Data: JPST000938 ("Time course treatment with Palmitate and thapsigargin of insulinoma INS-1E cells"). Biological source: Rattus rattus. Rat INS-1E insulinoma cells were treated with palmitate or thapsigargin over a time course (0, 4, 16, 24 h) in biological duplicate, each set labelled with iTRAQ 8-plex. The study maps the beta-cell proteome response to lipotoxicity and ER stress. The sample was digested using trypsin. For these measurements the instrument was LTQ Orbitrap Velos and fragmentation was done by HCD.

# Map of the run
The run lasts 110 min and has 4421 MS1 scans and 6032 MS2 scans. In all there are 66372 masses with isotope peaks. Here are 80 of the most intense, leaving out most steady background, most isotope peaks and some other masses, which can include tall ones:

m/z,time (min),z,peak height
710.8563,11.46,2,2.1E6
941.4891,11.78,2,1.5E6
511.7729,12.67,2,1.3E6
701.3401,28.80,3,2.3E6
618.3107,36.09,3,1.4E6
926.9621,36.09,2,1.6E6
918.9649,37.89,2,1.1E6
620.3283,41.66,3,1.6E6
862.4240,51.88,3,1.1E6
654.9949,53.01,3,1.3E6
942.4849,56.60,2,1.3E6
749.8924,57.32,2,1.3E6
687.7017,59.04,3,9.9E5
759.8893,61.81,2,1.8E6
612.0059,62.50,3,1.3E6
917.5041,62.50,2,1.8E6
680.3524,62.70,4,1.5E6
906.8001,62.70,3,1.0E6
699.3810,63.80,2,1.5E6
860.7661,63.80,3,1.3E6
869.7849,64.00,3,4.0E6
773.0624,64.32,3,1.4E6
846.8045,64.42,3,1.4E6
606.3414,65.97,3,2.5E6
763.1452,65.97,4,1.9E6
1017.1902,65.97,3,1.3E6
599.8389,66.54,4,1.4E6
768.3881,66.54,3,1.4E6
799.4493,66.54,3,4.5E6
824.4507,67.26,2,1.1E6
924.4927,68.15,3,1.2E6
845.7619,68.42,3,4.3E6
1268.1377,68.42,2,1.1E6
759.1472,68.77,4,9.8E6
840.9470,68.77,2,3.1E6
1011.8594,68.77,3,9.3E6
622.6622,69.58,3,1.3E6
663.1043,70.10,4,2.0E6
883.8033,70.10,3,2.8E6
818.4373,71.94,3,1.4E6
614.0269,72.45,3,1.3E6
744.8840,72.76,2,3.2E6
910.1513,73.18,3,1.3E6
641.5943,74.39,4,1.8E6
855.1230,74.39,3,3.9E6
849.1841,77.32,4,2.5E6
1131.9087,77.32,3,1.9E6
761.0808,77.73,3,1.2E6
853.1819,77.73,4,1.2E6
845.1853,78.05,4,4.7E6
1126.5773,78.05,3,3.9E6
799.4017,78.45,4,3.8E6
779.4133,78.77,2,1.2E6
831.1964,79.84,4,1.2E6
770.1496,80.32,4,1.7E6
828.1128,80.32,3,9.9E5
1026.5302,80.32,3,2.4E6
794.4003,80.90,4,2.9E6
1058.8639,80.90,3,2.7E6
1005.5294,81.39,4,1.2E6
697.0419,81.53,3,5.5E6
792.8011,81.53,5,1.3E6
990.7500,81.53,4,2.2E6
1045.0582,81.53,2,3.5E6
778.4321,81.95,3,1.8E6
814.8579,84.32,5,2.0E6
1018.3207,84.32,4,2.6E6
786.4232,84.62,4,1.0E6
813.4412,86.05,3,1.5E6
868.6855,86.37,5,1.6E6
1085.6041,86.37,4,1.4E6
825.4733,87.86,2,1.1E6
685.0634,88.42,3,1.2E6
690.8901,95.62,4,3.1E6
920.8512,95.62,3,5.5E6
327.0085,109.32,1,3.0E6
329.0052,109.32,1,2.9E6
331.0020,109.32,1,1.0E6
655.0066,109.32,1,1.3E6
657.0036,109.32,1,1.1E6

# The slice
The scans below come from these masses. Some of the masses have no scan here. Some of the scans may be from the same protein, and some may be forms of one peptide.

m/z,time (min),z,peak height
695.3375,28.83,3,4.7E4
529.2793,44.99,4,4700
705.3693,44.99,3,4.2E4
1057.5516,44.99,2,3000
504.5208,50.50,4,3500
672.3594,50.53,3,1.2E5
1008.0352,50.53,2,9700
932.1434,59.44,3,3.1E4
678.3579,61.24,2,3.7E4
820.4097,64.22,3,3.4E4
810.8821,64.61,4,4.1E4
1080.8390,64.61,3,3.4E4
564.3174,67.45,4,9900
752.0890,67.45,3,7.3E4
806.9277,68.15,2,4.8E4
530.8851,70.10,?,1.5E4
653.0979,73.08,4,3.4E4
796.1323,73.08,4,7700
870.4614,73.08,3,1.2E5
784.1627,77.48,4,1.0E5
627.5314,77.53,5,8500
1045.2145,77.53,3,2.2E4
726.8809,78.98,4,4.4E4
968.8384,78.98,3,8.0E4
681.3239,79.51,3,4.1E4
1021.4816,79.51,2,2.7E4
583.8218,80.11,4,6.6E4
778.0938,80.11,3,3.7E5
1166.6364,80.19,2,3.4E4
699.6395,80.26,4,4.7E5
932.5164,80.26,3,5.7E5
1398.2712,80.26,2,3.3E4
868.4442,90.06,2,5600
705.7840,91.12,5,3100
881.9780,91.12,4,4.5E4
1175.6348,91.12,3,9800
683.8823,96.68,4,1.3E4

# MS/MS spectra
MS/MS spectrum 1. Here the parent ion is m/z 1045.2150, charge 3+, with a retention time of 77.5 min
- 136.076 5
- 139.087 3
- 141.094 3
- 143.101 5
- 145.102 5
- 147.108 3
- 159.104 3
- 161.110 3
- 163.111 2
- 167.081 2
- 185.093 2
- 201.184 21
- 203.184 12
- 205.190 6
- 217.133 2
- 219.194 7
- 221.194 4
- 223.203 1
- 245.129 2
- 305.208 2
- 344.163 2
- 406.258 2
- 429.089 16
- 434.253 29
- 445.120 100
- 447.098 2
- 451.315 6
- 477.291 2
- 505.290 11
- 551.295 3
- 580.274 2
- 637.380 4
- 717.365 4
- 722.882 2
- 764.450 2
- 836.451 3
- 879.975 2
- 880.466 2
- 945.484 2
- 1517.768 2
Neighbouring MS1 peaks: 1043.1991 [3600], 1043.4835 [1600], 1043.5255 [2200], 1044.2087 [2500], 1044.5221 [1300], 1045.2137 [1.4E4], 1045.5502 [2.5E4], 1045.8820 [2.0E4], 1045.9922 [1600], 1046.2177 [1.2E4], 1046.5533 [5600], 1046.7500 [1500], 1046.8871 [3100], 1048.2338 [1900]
Likeliest peptide: [iTRAQ8plex]-EAPDIDRVPFLNSYIDGVTM[Oxidation]EK[iTRAQ8plex]
Confidence: probable, 90%
Interpreted peaks: 434.253 -> b1 | 505.290 -> b2 | 451.315 -> y1 | 136.076 -> imm(Y) | 717.365 -> b4 | 551.295 -> b7++ | 836.451 -> b12++ | 406.258 -> a1 | 764.450 -> y4-CH4SO | 722.882 -> b10++ | 305.208 -> whole tag | 945.484 -> b6 | 879.975 -> b13++ | 477.291 -> a2 | 880.466 -> b13++ iso1

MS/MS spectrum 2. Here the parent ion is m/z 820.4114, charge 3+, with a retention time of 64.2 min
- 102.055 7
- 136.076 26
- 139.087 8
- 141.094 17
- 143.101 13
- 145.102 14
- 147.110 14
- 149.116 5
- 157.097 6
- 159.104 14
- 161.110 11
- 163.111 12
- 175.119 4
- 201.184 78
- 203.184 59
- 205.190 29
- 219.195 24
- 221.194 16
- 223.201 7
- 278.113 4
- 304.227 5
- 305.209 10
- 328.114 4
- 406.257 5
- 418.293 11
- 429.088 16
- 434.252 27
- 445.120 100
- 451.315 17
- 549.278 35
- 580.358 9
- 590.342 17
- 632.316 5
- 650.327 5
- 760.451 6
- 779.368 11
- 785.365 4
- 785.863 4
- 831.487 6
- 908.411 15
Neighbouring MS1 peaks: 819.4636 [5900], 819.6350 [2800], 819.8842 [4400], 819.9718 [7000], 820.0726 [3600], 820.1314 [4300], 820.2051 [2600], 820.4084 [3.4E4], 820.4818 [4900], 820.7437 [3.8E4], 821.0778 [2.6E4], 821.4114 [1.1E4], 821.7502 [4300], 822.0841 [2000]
Likeliest peptide: [iTRAQ8plex]-EDTEEYNLRDYFEK[iTRAQ8plex]
Confidence: secure, 99%
Interpreted peaks: 549.278 -> b2 | 434.252 -> b1 | 136.076 -> imm(Y) | 451.315 -> y1 | 908.411 -> b5 | 779.368 -> b4 | 305.209 -> whole tag | 580.358 -> y2 | 102.055 -> imm(E) | 650.327 -> b3 | 632.316 -> b3-H2O | 406.257 -> a1 | 785.863 -> b10++ iso1 | 785.365 -> b10++

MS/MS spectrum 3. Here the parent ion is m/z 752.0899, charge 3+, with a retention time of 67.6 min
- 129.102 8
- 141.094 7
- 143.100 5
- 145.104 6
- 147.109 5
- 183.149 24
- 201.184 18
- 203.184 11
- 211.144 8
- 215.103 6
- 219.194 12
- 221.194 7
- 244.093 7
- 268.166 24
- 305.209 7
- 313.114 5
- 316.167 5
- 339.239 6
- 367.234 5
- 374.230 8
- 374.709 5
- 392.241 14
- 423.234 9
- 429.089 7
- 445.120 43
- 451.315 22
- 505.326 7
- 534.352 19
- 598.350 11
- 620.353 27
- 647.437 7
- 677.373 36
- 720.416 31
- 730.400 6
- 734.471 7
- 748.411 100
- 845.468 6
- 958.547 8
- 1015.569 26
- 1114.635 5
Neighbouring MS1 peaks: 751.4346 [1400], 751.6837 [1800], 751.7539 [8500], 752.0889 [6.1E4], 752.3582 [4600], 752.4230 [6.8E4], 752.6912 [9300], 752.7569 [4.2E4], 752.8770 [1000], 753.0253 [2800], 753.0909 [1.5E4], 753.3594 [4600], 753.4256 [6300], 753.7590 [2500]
Likeliest peptide: [iTRAQ8plex]-SLDGAPIGVVDQSLM[Oxidation]K[iTRAQ8plex]
Confidence: secure, 99%
Interpreted peaks: 748.411 -> b5 | 677.373 -> b4 | 720.416 -> a5 | 620.353 -> b3 | 1015.569 -> b8 | 268.166 -> int PIG | 183.149 -> int PI-CO | 451.315 -> y1 | 534.352 -> y2-CH4SO | 392.241 -> b1 | 598.350 -> y2 | 211.144 -> int PI | 958.547 -> b7 | 244.093 -> int DQ | 505.326 -> b2 | 647.437 -> y3-CH4SO | 305.209 -> whole tag | 734.471 -> y4-CH4SO | 215.103 -> int VD | 730.400 -> b5-H2O | 845.468 -> b6 | 1114.635 -> b9 | 367.234 -> int PIGV

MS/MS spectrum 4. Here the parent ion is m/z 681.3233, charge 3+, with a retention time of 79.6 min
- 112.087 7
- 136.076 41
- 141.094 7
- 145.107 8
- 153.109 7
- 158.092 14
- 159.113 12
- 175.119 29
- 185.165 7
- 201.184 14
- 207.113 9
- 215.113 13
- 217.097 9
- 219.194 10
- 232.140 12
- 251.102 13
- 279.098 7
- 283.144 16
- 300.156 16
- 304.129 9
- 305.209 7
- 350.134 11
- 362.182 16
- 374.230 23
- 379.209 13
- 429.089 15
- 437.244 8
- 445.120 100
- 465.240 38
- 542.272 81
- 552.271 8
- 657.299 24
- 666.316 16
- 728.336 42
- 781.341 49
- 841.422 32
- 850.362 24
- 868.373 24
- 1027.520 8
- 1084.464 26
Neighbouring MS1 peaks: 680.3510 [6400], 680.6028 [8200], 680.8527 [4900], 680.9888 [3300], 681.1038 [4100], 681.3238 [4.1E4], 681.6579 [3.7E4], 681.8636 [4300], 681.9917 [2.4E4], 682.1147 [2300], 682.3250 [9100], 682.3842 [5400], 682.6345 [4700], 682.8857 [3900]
Likeliest peptide: [iTRAQ8plex]-C[Carbamidomethyl]SNDSFSVIADYFGR
Confidence: secure, 99%
Interpreted peaks: 542.272 -> y4 | 781.341 -> b4 | 728.336 -> y6 | 136.076 -> imm(Y) | 465.240 -> b1 | 841.422 -> y7 | 175.119 -> y1 | 1084.464 -> b7-H2O | 868.373 -> b5 | 657.299 -> y5 | 850.362 -> b5-H2O | 362.182 -> y3-NH3 | 300.156 -> int IAD | 666.316 -> b3 | 158.092 -> y1-NH3 | 251.102 -> int DY-CO | 215.113 -> y2-NH3 | 379.209 -> y3 | 232.140 -> y2 | 350.134 -> int DSF | 552.271 -> b2 | 1027.520 -> y9 | 437.244 -> a1 | 279.098 -> int DY | 305.209 -> whole tag | 112.087 -> imm(R-NH3)

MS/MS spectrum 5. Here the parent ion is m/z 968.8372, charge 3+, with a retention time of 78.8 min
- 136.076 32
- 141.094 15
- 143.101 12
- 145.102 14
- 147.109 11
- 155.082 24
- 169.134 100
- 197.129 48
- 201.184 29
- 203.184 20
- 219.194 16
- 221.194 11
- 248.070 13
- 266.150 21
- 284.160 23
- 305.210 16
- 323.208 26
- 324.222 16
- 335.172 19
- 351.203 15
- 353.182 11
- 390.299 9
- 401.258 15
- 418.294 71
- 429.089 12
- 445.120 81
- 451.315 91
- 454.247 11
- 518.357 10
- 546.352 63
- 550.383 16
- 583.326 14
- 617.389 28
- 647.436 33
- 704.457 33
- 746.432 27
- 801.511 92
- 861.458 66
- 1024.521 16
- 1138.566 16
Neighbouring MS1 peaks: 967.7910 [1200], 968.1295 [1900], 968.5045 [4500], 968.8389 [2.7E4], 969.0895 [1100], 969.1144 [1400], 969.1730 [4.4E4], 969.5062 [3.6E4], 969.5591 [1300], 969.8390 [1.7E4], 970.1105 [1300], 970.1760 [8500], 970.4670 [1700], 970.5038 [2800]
Likeliest peptide: [iTRAQ8plex]-LQAEDYNFDFPVSC[Carbamidomethyl]LPGPVK[iTRAQ8plex]
Confidence: secure, 99%
Interpreted peaks: 169.134 -> int PV-CO | 801.511 -> y5 | 451.315 -> y1 | 418.294 -> b1 | 861.458 -> b5 | 546.352 -> b2 | 197.129 -> int PV | 704.457 -> y4 | 647.436 -> y3 | 136.076 -> imm(Y) | 617.389 -> b3 | 746.432 -> b4 | 155.082 -> int PG | 284.160 -> int PVS | 266.150 -> int PVS-H2O | 550.383 -> y2 | 305.210 -> whole tag | 1138.566 -> b7 | 324.222 -> y3++ | 1024.521 -> b6 | 401.258 -> y5++ | 351.203 -> int PGPV | 248.070 -> int SC[Carbamidomethyl] | 518.357 -> a2 | 390.299 -> a1

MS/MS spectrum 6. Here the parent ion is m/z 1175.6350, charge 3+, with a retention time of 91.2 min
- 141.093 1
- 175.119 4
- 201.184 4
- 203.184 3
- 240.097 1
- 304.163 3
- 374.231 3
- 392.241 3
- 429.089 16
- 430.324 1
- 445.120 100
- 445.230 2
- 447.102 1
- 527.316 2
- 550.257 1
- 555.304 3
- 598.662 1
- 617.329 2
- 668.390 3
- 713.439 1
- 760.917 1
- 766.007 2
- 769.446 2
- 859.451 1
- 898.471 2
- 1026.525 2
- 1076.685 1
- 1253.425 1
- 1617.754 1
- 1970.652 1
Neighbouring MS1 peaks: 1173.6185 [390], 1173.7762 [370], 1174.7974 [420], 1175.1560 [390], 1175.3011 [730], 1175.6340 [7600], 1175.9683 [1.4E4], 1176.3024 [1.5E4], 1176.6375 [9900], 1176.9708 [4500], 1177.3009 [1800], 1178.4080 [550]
Likeliest peptide: [iTRAQ8plex]-SYLTEQVNQDLPK[iTRAQ8plex]EVLAELEALEER
Confidence: probable, 90%
Interpreted peaks: 175.119 -> y1 | 555.304 -> b2 | 392.241 -> b1 | 668.390 -> b3 | 304.163 -> y2 | 617.329 -> y5 | 898.471 -> b5 | 1026.525 -> b6 | 769.446 -> b4 | 527.316 -> a2 | 859.451 -> y7

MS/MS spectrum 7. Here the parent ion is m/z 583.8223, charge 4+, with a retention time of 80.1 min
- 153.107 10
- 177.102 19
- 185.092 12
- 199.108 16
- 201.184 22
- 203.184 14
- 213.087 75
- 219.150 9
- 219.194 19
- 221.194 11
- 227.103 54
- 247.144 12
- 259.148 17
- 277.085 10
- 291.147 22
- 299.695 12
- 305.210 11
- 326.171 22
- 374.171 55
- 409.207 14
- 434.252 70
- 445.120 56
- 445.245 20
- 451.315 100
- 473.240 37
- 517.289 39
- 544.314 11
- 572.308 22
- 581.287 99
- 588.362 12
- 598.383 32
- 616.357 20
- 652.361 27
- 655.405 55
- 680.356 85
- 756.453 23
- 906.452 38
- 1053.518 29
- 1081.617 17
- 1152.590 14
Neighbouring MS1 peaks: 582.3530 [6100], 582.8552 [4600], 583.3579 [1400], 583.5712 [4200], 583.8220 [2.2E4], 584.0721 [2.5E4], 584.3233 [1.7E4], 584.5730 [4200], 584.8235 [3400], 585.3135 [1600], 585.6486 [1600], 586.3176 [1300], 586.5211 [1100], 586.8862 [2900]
Likeliest peptide: [iTRAQ8plex]-EM[Oxidation]VPEFVVPDLTGFK[iTRAQ8plex]
Confidence: secure, 99%
Interpreted peaks: 451.315 -> y1 | 581.287 -> b2 | 680.356 -> b3 | 213.087 -> int PD | 434.252 -> b1 | 655.405 -> y3 | 374.171 -> int PEF | 227.103 -> int PE | 517.289 -> b2-CH4SO | 906.452 -> b5 | 473.240 -> int VPEF | 598.383 -> y2 | 1053.518 -> b6 | 652.361 -> a3 | 756.453 -> y4 | 326.171 -> int VPE | 572.308 -> int PEFVV | 616.357 -> b3-CH4SO | 1081.617 -> y7 | 199.108 -> int PE-CO | 1152.590 -> b7 | 185.092 -> int PD-CO | 299.695 -> y2++ | 247.144 -> int FV | 305.210 -> whole tag | 219.150 -> int FV-CO

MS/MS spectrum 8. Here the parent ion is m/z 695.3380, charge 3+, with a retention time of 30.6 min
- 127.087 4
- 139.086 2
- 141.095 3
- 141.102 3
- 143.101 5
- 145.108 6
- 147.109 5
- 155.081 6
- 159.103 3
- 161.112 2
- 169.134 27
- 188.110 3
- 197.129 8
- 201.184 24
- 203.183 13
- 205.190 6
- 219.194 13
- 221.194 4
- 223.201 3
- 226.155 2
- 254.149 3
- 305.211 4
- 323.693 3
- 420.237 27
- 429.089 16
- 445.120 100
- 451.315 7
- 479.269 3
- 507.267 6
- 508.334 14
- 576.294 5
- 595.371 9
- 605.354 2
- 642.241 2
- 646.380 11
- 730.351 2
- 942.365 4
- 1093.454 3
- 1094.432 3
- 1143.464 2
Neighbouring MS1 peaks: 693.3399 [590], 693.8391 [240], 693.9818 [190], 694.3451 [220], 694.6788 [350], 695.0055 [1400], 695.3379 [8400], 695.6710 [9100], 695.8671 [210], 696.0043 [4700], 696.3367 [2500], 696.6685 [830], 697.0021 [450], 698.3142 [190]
Likeliest peptide: no peptide assigned

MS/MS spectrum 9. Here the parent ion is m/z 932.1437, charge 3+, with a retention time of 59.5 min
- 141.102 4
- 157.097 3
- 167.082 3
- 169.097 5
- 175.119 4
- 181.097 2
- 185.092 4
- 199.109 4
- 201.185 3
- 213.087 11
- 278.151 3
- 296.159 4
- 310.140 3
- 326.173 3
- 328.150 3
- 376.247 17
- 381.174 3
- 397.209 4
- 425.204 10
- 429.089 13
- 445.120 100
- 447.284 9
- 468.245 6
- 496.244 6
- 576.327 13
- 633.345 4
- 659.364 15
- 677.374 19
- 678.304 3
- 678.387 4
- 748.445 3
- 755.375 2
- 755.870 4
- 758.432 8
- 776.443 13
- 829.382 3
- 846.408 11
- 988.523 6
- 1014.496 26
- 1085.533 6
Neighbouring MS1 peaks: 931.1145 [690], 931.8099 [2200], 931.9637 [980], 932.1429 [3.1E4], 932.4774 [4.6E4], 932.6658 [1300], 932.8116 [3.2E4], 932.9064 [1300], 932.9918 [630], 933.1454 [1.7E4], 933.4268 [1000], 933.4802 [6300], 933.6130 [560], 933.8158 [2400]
Likeliest peptide: [iTRAQ8plex]-AAETVPDLPSPPTEAPAPASNTSNR
Confidence: secure, 99%
Interpreted peaks: 1014.496 -> y10 | 677.374 -> b4 | 376.247 -> b1 | 659.364 -> b4-H2O | 776.443 -> b5 | 576.327 -> b3 | 846.408 -> y8 | 213.087 -> int PD | 425.204 -> int PPTE | 447.284 -> b2 | 758.432 -> b5-H2O | 988.523 -> b7 | 1085.533 -> y11 | 496.244 -> int PPTEA | 169.097 -> int AP | 141.102 -> int AP-CO | 678.387 -> b4 iso1 | 296.159 -> int PPT | 175.119 -> y1 | 185.092 -> int PS | 755.870 -> y15++ iso1 | 199.109 -> int PT | 678.304 -> y6 | 167.082 -> int PS-H2O | 326.173 -> int PDL | 310.140 -> int PTE-H2O | 748.445 -> a5 | 278.151 -> int PPT-H2O | 157.097 -> int PS-CO | 328.150 -> int PTE | 829.382 -> y8-NH3 | 181.097 -> int PT-H2O | 755.375 -> y15++

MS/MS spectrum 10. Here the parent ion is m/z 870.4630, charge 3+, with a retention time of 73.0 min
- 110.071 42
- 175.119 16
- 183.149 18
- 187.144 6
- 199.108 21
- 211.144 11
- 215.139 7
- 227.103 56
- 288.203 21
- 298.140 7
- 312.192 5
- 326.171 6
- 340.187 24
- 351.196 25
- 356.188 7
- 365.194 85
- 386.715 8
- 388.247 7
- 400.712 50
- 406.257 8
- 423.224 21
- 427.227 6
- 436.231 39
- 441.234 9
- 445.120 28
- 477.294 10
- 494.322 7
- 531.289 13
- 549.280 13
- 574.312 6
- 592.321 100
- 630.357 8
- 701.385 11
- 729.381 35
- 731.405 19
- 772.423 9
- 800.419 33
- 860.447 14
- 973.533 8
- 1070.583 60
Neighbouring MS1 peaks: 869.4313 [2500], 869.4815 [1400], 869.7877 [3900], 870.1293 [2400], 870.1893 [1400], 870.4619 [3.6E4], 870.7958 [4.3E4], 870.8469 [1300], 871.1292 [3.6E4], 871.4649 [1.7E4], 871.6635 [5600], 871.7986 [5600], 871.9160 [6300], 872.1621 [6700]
Likeliest peptide: [iTRAQ8plex]-TADHAAPEITLDPLETVGGEIR
Confidence: secure, 99%
Interpreted peaks: 592.321 -> b3 | 365.194 -> b4++ | 1070.583 -> y10 | 227.103 -> int PE | 400.712 -> b5++ | 110.071 -> imm(H) | 436.231 -> b6++ | 729.381 -> b4 | 800.419 -> b5 | 340.187 -> int PEI | 199.108 -> int PE-CO | 288.203 -> y2 | 731.405 -> y7 | 183.149 -> int PL-CO | 175.119 -> y1 | 860.447 -> y8 | 531.289 -> y5 | 549.280 -> b8++ | 701.385 -> a4 | 211.144 -> int PL | 477.294 -> b2 | 441.234 -> int PEIT | 772.423 -> a5 | 973.533 -> y9 | 406.257 -> b1 | 630.357 -> y6 | 356.188 -> b4-H2O++ | 298.140 -> int APE | 215.139 -> int IT | 187.144 -> int IT-CO | 574.312 -> b3-H2O | 326.171 -> int LDP | 427.227 -> b6-H2O++

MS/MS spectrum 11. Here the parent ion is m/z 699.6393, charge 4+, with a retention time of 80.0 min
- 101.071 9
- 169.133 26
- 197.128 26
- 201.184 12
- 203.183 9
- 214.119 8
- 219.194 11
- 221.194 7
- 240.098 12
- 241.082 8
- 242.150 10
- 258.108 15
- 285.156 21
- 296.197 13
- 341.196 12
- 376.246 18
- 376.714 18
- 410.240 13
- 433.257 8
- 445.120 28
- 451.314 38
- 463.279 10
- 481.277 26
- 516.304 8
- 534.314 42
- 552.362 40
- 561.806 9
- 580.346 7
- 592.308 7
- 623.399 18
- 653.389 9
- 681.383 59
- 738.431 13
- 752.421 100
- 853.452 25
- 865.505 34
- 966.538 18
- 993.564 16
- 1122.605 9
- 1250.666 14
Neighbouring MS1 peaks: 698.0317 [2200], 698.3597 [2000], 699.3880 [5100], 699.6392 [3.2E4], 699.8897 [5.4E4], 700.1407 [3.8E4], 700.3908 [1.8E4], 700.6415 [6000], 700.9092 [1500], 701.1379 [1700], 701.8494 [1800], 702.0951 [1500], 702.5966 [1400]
Likeliest peptide: [iTRAQ8plex]-ASAFALQEQPVVNAVIDDATK[iTRAQ8plex]
Confidence: secure, 99%
Interpreted peaks: 752.421 -> b5 | 681.383 -> b4 | 534.314 -> b3 | 552.362 -> y2 | 451.314 -> y1 | 865.505 -> b6 | 481.277 -> int PVVNA | 169.133 -> int PV-CO | 197.128 -> int PV | 853.452 -> y5 | 285.156 -> int VNA | 376.246 -> b1 | 966.538 -> y6 | 623.399 -> y3 | 993.564 -> b7 | 258.108 -> int QE | 1250.666 -> b9 | 738.431 -> y4 | 296.197 -> int PVV | 410.240 -> int PVVN | 240.098 -> int QE-H2O | 463.279 -> b2 | 242.150 -> int LQ | 1122.605 -> b8 | 653.389 -> a4 | 101.071 -> imm(Q) | 516.304 -> b3-H2O | 214.119 -> int VN | 580.346 -> int PVVNAV

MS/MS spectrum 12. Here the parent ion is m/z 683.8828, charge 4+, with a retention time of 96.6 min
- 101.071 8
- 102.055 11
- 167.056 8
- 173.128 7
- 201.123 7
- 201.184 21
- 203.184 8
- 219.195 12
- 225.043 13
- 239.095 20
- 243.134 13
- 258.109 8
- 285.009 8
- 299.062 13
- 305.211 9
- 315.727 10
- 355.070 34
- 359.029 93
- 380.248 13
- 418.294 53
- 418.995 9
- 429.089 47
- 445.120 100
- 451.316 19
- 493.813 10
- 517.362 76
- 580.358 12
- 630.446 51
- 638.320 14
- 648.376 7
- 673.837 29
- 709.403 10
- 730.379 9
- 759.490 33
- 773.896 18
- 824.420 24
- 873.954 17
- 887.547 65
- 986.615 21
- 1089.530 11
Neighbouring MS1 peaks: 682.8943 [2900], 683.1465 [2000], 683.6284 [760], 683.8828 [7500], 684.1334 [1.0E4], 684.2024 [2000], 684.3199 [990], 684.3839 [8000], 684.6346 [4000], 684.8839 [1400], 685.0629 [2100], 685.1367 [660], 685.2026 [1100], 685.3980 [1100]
Likeliest peptide: no peptide assigned

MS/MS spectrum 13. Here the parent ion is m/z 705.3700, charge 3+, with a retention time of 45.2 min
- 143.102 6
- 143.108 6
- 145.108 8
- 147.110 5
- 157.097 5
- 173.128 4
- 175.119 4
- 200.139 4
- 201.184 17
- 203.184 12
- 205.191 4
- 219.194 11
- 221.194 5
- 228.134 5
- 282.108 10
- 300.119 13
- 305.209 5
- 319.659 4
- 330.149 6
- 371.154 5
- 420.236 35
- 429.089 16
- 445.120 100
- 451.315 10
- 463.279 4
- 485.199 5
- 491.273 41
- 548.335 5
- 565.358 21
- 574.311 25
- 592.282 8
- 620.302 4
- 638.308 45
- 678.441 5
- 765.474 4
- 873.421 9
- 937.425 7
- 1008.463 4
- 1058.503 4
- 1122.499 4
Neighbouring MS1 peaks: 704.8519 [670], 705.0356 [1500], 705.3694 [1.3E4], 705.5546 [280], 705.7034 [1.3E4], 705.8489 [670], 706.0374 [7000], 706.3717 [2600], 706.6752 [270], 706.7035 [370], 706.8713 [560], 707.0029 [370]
Likeliest peptide: [iTRAQ8plex]-DAM[Oxidation]PSDANLNSINK[iTRAQ8plex]
Confidence: secure, 99%
Interpreted peaks: 638.308 -> b3 | 491.273 -> b2 | 420.236 -> b1 | 574.311 -> b3-CH4SO | 565.358 -> y2 | 300.119 -> int PSD | 451.315 -> y1 | 282.108 -> int PSD-H2O | 873.421 -> b6-CH4SO | 937.425 -> b6 | 371.154 -> int PSDA | 485.199 -> int PSDAN | 548.335 -> y2-NH3 | 305.209 -> whole tag | 678.441 -> y3 | 765.474 -> y4 | 1122.499 -> b8 | 463.279 -> a2 | 1058.503 -> b8-CH4SO | 1008.463 -> b7 | 620.302 -> b3-H2O

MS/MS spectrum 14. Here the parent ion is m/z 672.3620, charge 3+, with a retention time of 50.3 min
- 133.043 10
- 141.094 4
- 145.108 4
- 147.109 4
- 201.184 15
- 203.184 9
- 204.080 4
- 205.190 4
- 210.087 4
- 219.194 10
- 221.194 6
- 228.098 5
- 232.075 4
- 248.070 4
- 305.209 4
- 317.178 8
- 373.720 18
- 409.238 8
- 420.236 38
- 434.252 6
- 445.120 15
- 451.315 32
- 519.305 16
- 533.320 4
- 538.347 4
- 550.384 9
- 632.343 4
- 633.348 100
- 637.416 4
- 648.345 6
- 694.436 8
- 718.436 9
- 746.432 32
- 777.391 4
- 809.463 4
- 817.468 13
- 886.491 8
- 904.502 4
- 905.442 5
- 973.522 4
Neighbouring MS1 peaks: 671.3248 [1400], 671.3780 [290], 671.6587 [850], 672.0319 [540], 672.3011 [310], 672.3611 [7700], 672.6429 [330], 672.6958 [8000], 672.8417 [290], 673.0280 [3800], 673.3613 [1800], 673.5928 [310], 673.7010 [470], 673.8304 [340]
Likeliest peptide: [iTRAQ8plex]-DVNLASC[Carbamidomethyl]AADGSVK[iTRAQ8plex]
Confidence: secure, 99%
Interpreted peaks: 633.348 -> b3 | 420.236 -> b1 | 746.432 -> b4 | 451.315 -> y1 | 519.305 -> b2 | 817.468 -> b5 | 133.043 -> imm(C(cam)) | 718.436 -> a4 | 550.384 -> y2 | 694.436 -> y4 | 886.491 -> b6-H2O | 305.209 -> whole tag | 204.080 -> int C[Carbamidomethyl]A-CO | 809.463 -> y5 | 248.070 -> int SC[Carbamidomethyl] | 637.416 -> y3 | 232.075 -> int C[Carbamidomethyl]A | 904.502 -> b6

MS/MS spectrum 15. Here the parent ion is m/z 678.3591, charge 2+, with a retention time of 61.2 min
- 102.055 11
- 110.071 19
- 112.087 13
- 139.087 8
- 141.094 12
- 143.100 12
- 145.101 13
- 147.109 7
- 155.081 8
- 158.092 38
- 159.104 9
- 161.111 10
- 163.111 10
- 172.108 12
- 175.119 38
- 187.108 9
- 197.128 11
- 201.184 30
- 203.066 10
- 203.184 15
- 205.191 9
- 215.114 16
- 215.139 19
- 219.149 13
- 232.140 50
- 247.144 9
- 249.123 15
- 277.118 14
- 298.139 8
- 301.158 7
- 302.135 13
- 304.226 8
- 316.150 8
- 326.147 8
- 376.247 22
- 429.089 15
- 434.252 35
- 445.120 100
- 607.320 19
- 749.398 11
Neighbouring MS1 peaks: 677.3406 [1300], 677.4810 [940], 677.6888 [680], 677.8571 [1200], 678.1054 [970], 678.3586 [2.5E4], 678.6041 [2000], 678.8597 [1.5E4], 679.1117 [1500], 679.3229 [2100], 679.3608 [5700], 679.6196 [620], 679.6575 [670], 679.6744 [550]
Likeliest peptide: [iTRAQ8plex]-EISDVFEGR
Confidence: secure, 99%
Interpreted peaks: 232.140 -> y2 | 175.119 -> y1 | 158.092 -> y1-NH3 | 434.252 -> b1 | 607.320 -> y5 | 215.114 -> y2-NH3 | 302.135 -> int SDV | 112.087 -> imm(R-NH3) | 749.398 -> b4 | 102.055 -> imm(E) | 316.150 -> int ISD | 298.139 -> int ISD-H2O

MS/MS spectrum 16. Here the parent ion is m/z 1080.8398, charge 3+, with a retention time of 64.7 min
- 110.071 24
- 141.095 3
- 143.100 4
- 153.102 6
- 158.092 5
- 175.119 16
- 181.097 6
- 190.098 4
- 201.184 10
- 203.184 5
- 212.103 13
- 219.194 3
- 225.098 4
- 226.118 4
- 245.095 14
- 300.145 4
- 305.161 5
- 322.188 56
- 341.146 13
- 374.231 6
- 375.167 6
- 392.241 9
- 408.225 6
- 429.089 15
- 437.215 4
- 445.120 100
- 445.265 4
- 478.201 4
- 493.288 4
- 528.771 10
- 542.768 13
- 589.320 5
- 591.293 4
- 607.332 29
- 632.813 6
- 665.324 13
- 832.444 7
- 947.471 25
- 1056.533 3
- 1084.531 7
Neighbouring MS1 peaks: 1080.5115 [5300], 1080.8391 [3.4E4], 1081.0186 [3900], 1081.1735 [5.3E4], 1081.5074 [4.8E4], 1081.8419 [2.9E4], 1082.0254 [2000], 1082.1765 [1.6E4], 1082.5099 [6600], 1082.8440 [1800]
Likeliest peptide: [iTRAQ8plex]-STNPQDHPM[Oxidation]INPNYLSTETDVEDFR
Confidence: probable, 90%
Interpreted peaks: 322.188 -> y2 | 607.332 -> b3 | 947.471 -> b6 | 110.071 -> imm(H) | 175.119 -> y1 | 245.095 -> int PM[Oxidation] | 542.768 -> b7++ | 665.324 -> y5 | 212.103 -> int NP | 341.146 -> int PQD | 392.241 -> b1 | 832.444 -> b5 | 1084.531 -> b7 | 375.167 -> int M[Oxidation]IN | 305.161 -> y2-NH3 | 589.320 -> b3-H2O | 158.092 -> y1-NH3 | 226.118 -> int PQ | 493.288 -> b2 | 478.201 -> int PQDH | 437.215 -> y3 | 591.293 -> b8++ | 1056.533 -> a7

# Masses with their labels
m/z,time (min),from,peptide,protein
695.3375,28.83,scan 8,not assigned,-
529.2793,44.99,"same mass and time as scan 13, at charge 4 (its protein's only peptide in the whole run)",[iTRAQ8plex]-DAM[Oxidation]PSDANLNSINK[iTRAQ8plex],Ppp3ca (rests on one peptide)
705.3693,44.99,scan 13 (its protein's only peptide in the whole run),[iTRAQ8plex]-DAM[Oxidation]PSDANLNSINK[iTRAQ8plex],Ppp3ca (rests on one peptide)
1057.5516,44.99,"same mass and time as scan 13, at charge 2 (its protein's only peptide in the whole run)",[iTRAQ8plex]-DAM[Oxidation]PSDANLNSINK[iTRAQ8plex],Ppp3ca (rests on one peptide)
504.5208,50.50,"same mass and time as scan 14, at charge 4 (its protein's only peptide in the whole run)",[iTRAQ8plex]-DVNLASC[Carbamidomethyl]AADGSVK[iTRAQ8plex],Prpf4 (rests on one peptide)
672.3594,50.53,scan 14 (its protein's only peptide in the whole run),[iTRAQ8plex]-DVNLASC[Carbamidomethyl]AADGSVK[iTRAQ8plex],Prpf4 (rests on one peptide)
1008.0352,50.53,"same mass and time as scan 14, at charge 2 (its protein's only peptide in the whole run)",[iTRAQ8plex]-DVNLASC[Carbamidomethyl]AADGSVK[iTRAQ8plex],Prpf4 (rests on one peptide)
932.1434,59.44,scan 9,[iTRAQ8plex]-AAETVPDLPSPPTEAPAPASNTSNR,Tom1l2
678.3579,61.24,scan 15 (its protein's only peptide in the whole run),[iTRAQ8plex]-EISDVFEGR,Ctnnal1 (rests on one peptide)
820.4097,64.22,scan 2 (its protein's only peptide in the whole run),[iTRAQ8plex]-EDTEEYNLRDYFEK[iTRAQ8plex],Hnrnpa3 (rests on one peptide)
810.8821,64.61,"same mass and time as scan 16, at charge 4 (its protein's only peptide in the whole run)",[iTRAQ8plex]-STNPQDHPM[Oxidation]INPNYLSTETDVEDFR,Chdh (rests on one peptide)
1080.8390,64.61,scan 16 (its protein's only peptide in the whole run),[iTRAQ8plex]-STNPQDHPM[Oxidation]INPNYLSTETDVEDFR,Chdh (rests on one peptide)
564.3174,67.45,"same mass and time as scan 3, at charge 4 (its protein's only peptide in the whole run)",[iTRAQ8plex]-SLDGAPIGVVDQSLM[Oxidation]K[iTRAQ8plex],Epb41l2 (rests on one peptide)
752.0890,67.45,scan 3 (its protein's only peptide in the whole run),[iTRAQ8plex]-SLDGAPIGVVDQSLM[Oxidation]K[iTRAQ8plex],Epb41l2 (rests on one peptide)
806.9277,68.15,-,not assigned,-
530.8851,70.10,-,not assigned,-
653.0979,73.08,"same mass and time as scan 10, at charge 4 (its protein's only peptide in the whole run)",[iTRAQ8plex]-TADHAAPEITLDPLETVGGEIR,Hectd4 (rests on one peptide)
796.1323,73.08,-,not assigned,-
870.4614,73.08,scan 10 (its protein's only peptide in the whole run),[iTRAQ8plex]-TADHAAPEITLDPLETVGGEIR,Hectd4 (rests on one peptide)
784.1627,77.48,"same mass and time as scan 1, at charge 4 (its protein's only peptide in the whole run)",[iTRAQ8plex]-EAPDIDRVPFLNSYIDGVTM[Oxidation]EK[iTRAQ8plex],Zc3hav1 (rests on one peptide)
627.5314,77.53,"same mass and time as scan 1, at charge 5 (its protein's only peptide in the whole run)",[iTRAQ8plex]-EAPDIDRVPFLNSYIDGVTM[Oxidation]EK[iTRAQ8plex],Zc3hav1 (rests on one peptide)
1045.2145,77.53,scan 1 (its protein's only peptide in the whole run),[iTRAQ8plex]-EAPDIDRVPFLNSYIDGVTM[Oxidation]EK[iTRAQ8plex],Zc3hav1 (rests on one peptide)
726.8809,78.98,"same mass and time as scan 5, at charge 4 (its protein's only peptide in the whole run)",[iTRAQ8plex]-LQAEDYNFDFPVSC[Carbamidomethyl]LPGPVK[iTRAQ8plex],Smpd4 (rests on one peptide)
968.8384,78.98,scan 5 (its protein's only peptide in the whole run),[iTRAQ8plex]-LQAEDYNFDFPVSC[Carbamidomethyl]LPGPVK[iTRAQ8plex],Smpd4 (rests on one peptide)
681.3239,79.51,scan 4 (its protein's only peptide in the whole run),[iTRAQ8plex]-C[Carbamidomethyl]SNDSFSVIADYFGR,Vps11 (rests on one peptide)
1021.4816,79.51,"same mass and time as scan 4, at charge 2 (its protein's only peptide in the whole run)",[iTRAQ8plex]-C[Carbamidomethyl]SNDSFSVIADYFGR,Vps11 (rests on one peptide)
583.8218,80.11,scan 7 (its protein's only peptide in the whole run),[iTRAQ8plex]-EM[Oxidation]VPEFVVPDLTGFK[iTRAQ8plex],Mrpl41 (rests on one peptide)
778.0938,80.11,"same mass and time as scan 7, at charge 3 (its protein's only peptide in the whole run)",[iTRAQ8plex]-EM[Oxidation]VPEFVVPDLTGFK[iTRAQ8plex],Mrpl41 (rests on one peptide)
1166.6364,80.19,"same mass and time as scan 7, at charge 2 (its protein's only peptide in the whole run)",[iTRAQ8plex]-EM[Oxidation]VPEFVVPDLTGFK[iTRAQ8plex],Mrpl41 (rests on one peptide)
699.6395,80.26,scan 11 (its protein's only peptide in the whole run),[iTRAQ8plex]-ASAFALQEQPVVNAVIDDATK[iTRAQ8plex],Dlst (rests on one peptide)
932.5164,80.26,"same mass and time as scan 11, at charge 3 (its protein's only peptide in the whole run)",[iTRAQ8plex]-ASAFALQEQPVVNAVIDDATK[iTRAQ8plex],Dlst (rests on one peptide)
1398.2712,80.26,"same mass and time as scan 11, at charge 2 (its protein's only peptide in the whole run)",[iTRAQ8plex]-ASAFALQEQPVVNAVIDDATK[iTRAQ8plex],Dlst (rests on one peptide)
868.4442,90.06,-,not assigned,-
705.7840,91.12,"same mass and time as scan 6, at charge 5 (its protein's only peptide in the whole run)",[iTRAQ8plex]-SYLTEQVNQDLPK[iTRAQ8plex]EVLAELEALEER,Pck2 (rests on one peptide)
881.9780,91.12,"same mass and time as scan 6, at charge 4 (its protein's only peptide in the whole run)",[iTRAQ8plex]-SYLTEQVNQDLPK[iTRAQ8plex]EVLAELEALEER,Pck2 (rests on one peptide)
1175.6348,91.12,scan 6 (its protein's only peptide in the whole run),[iTRAQ8plex]-SYLTEQVNQDLPK[iTRAQ8plex]EVLAELEALEER,Pck2 (rests on one peptide)
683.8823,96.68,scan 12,not assigned,-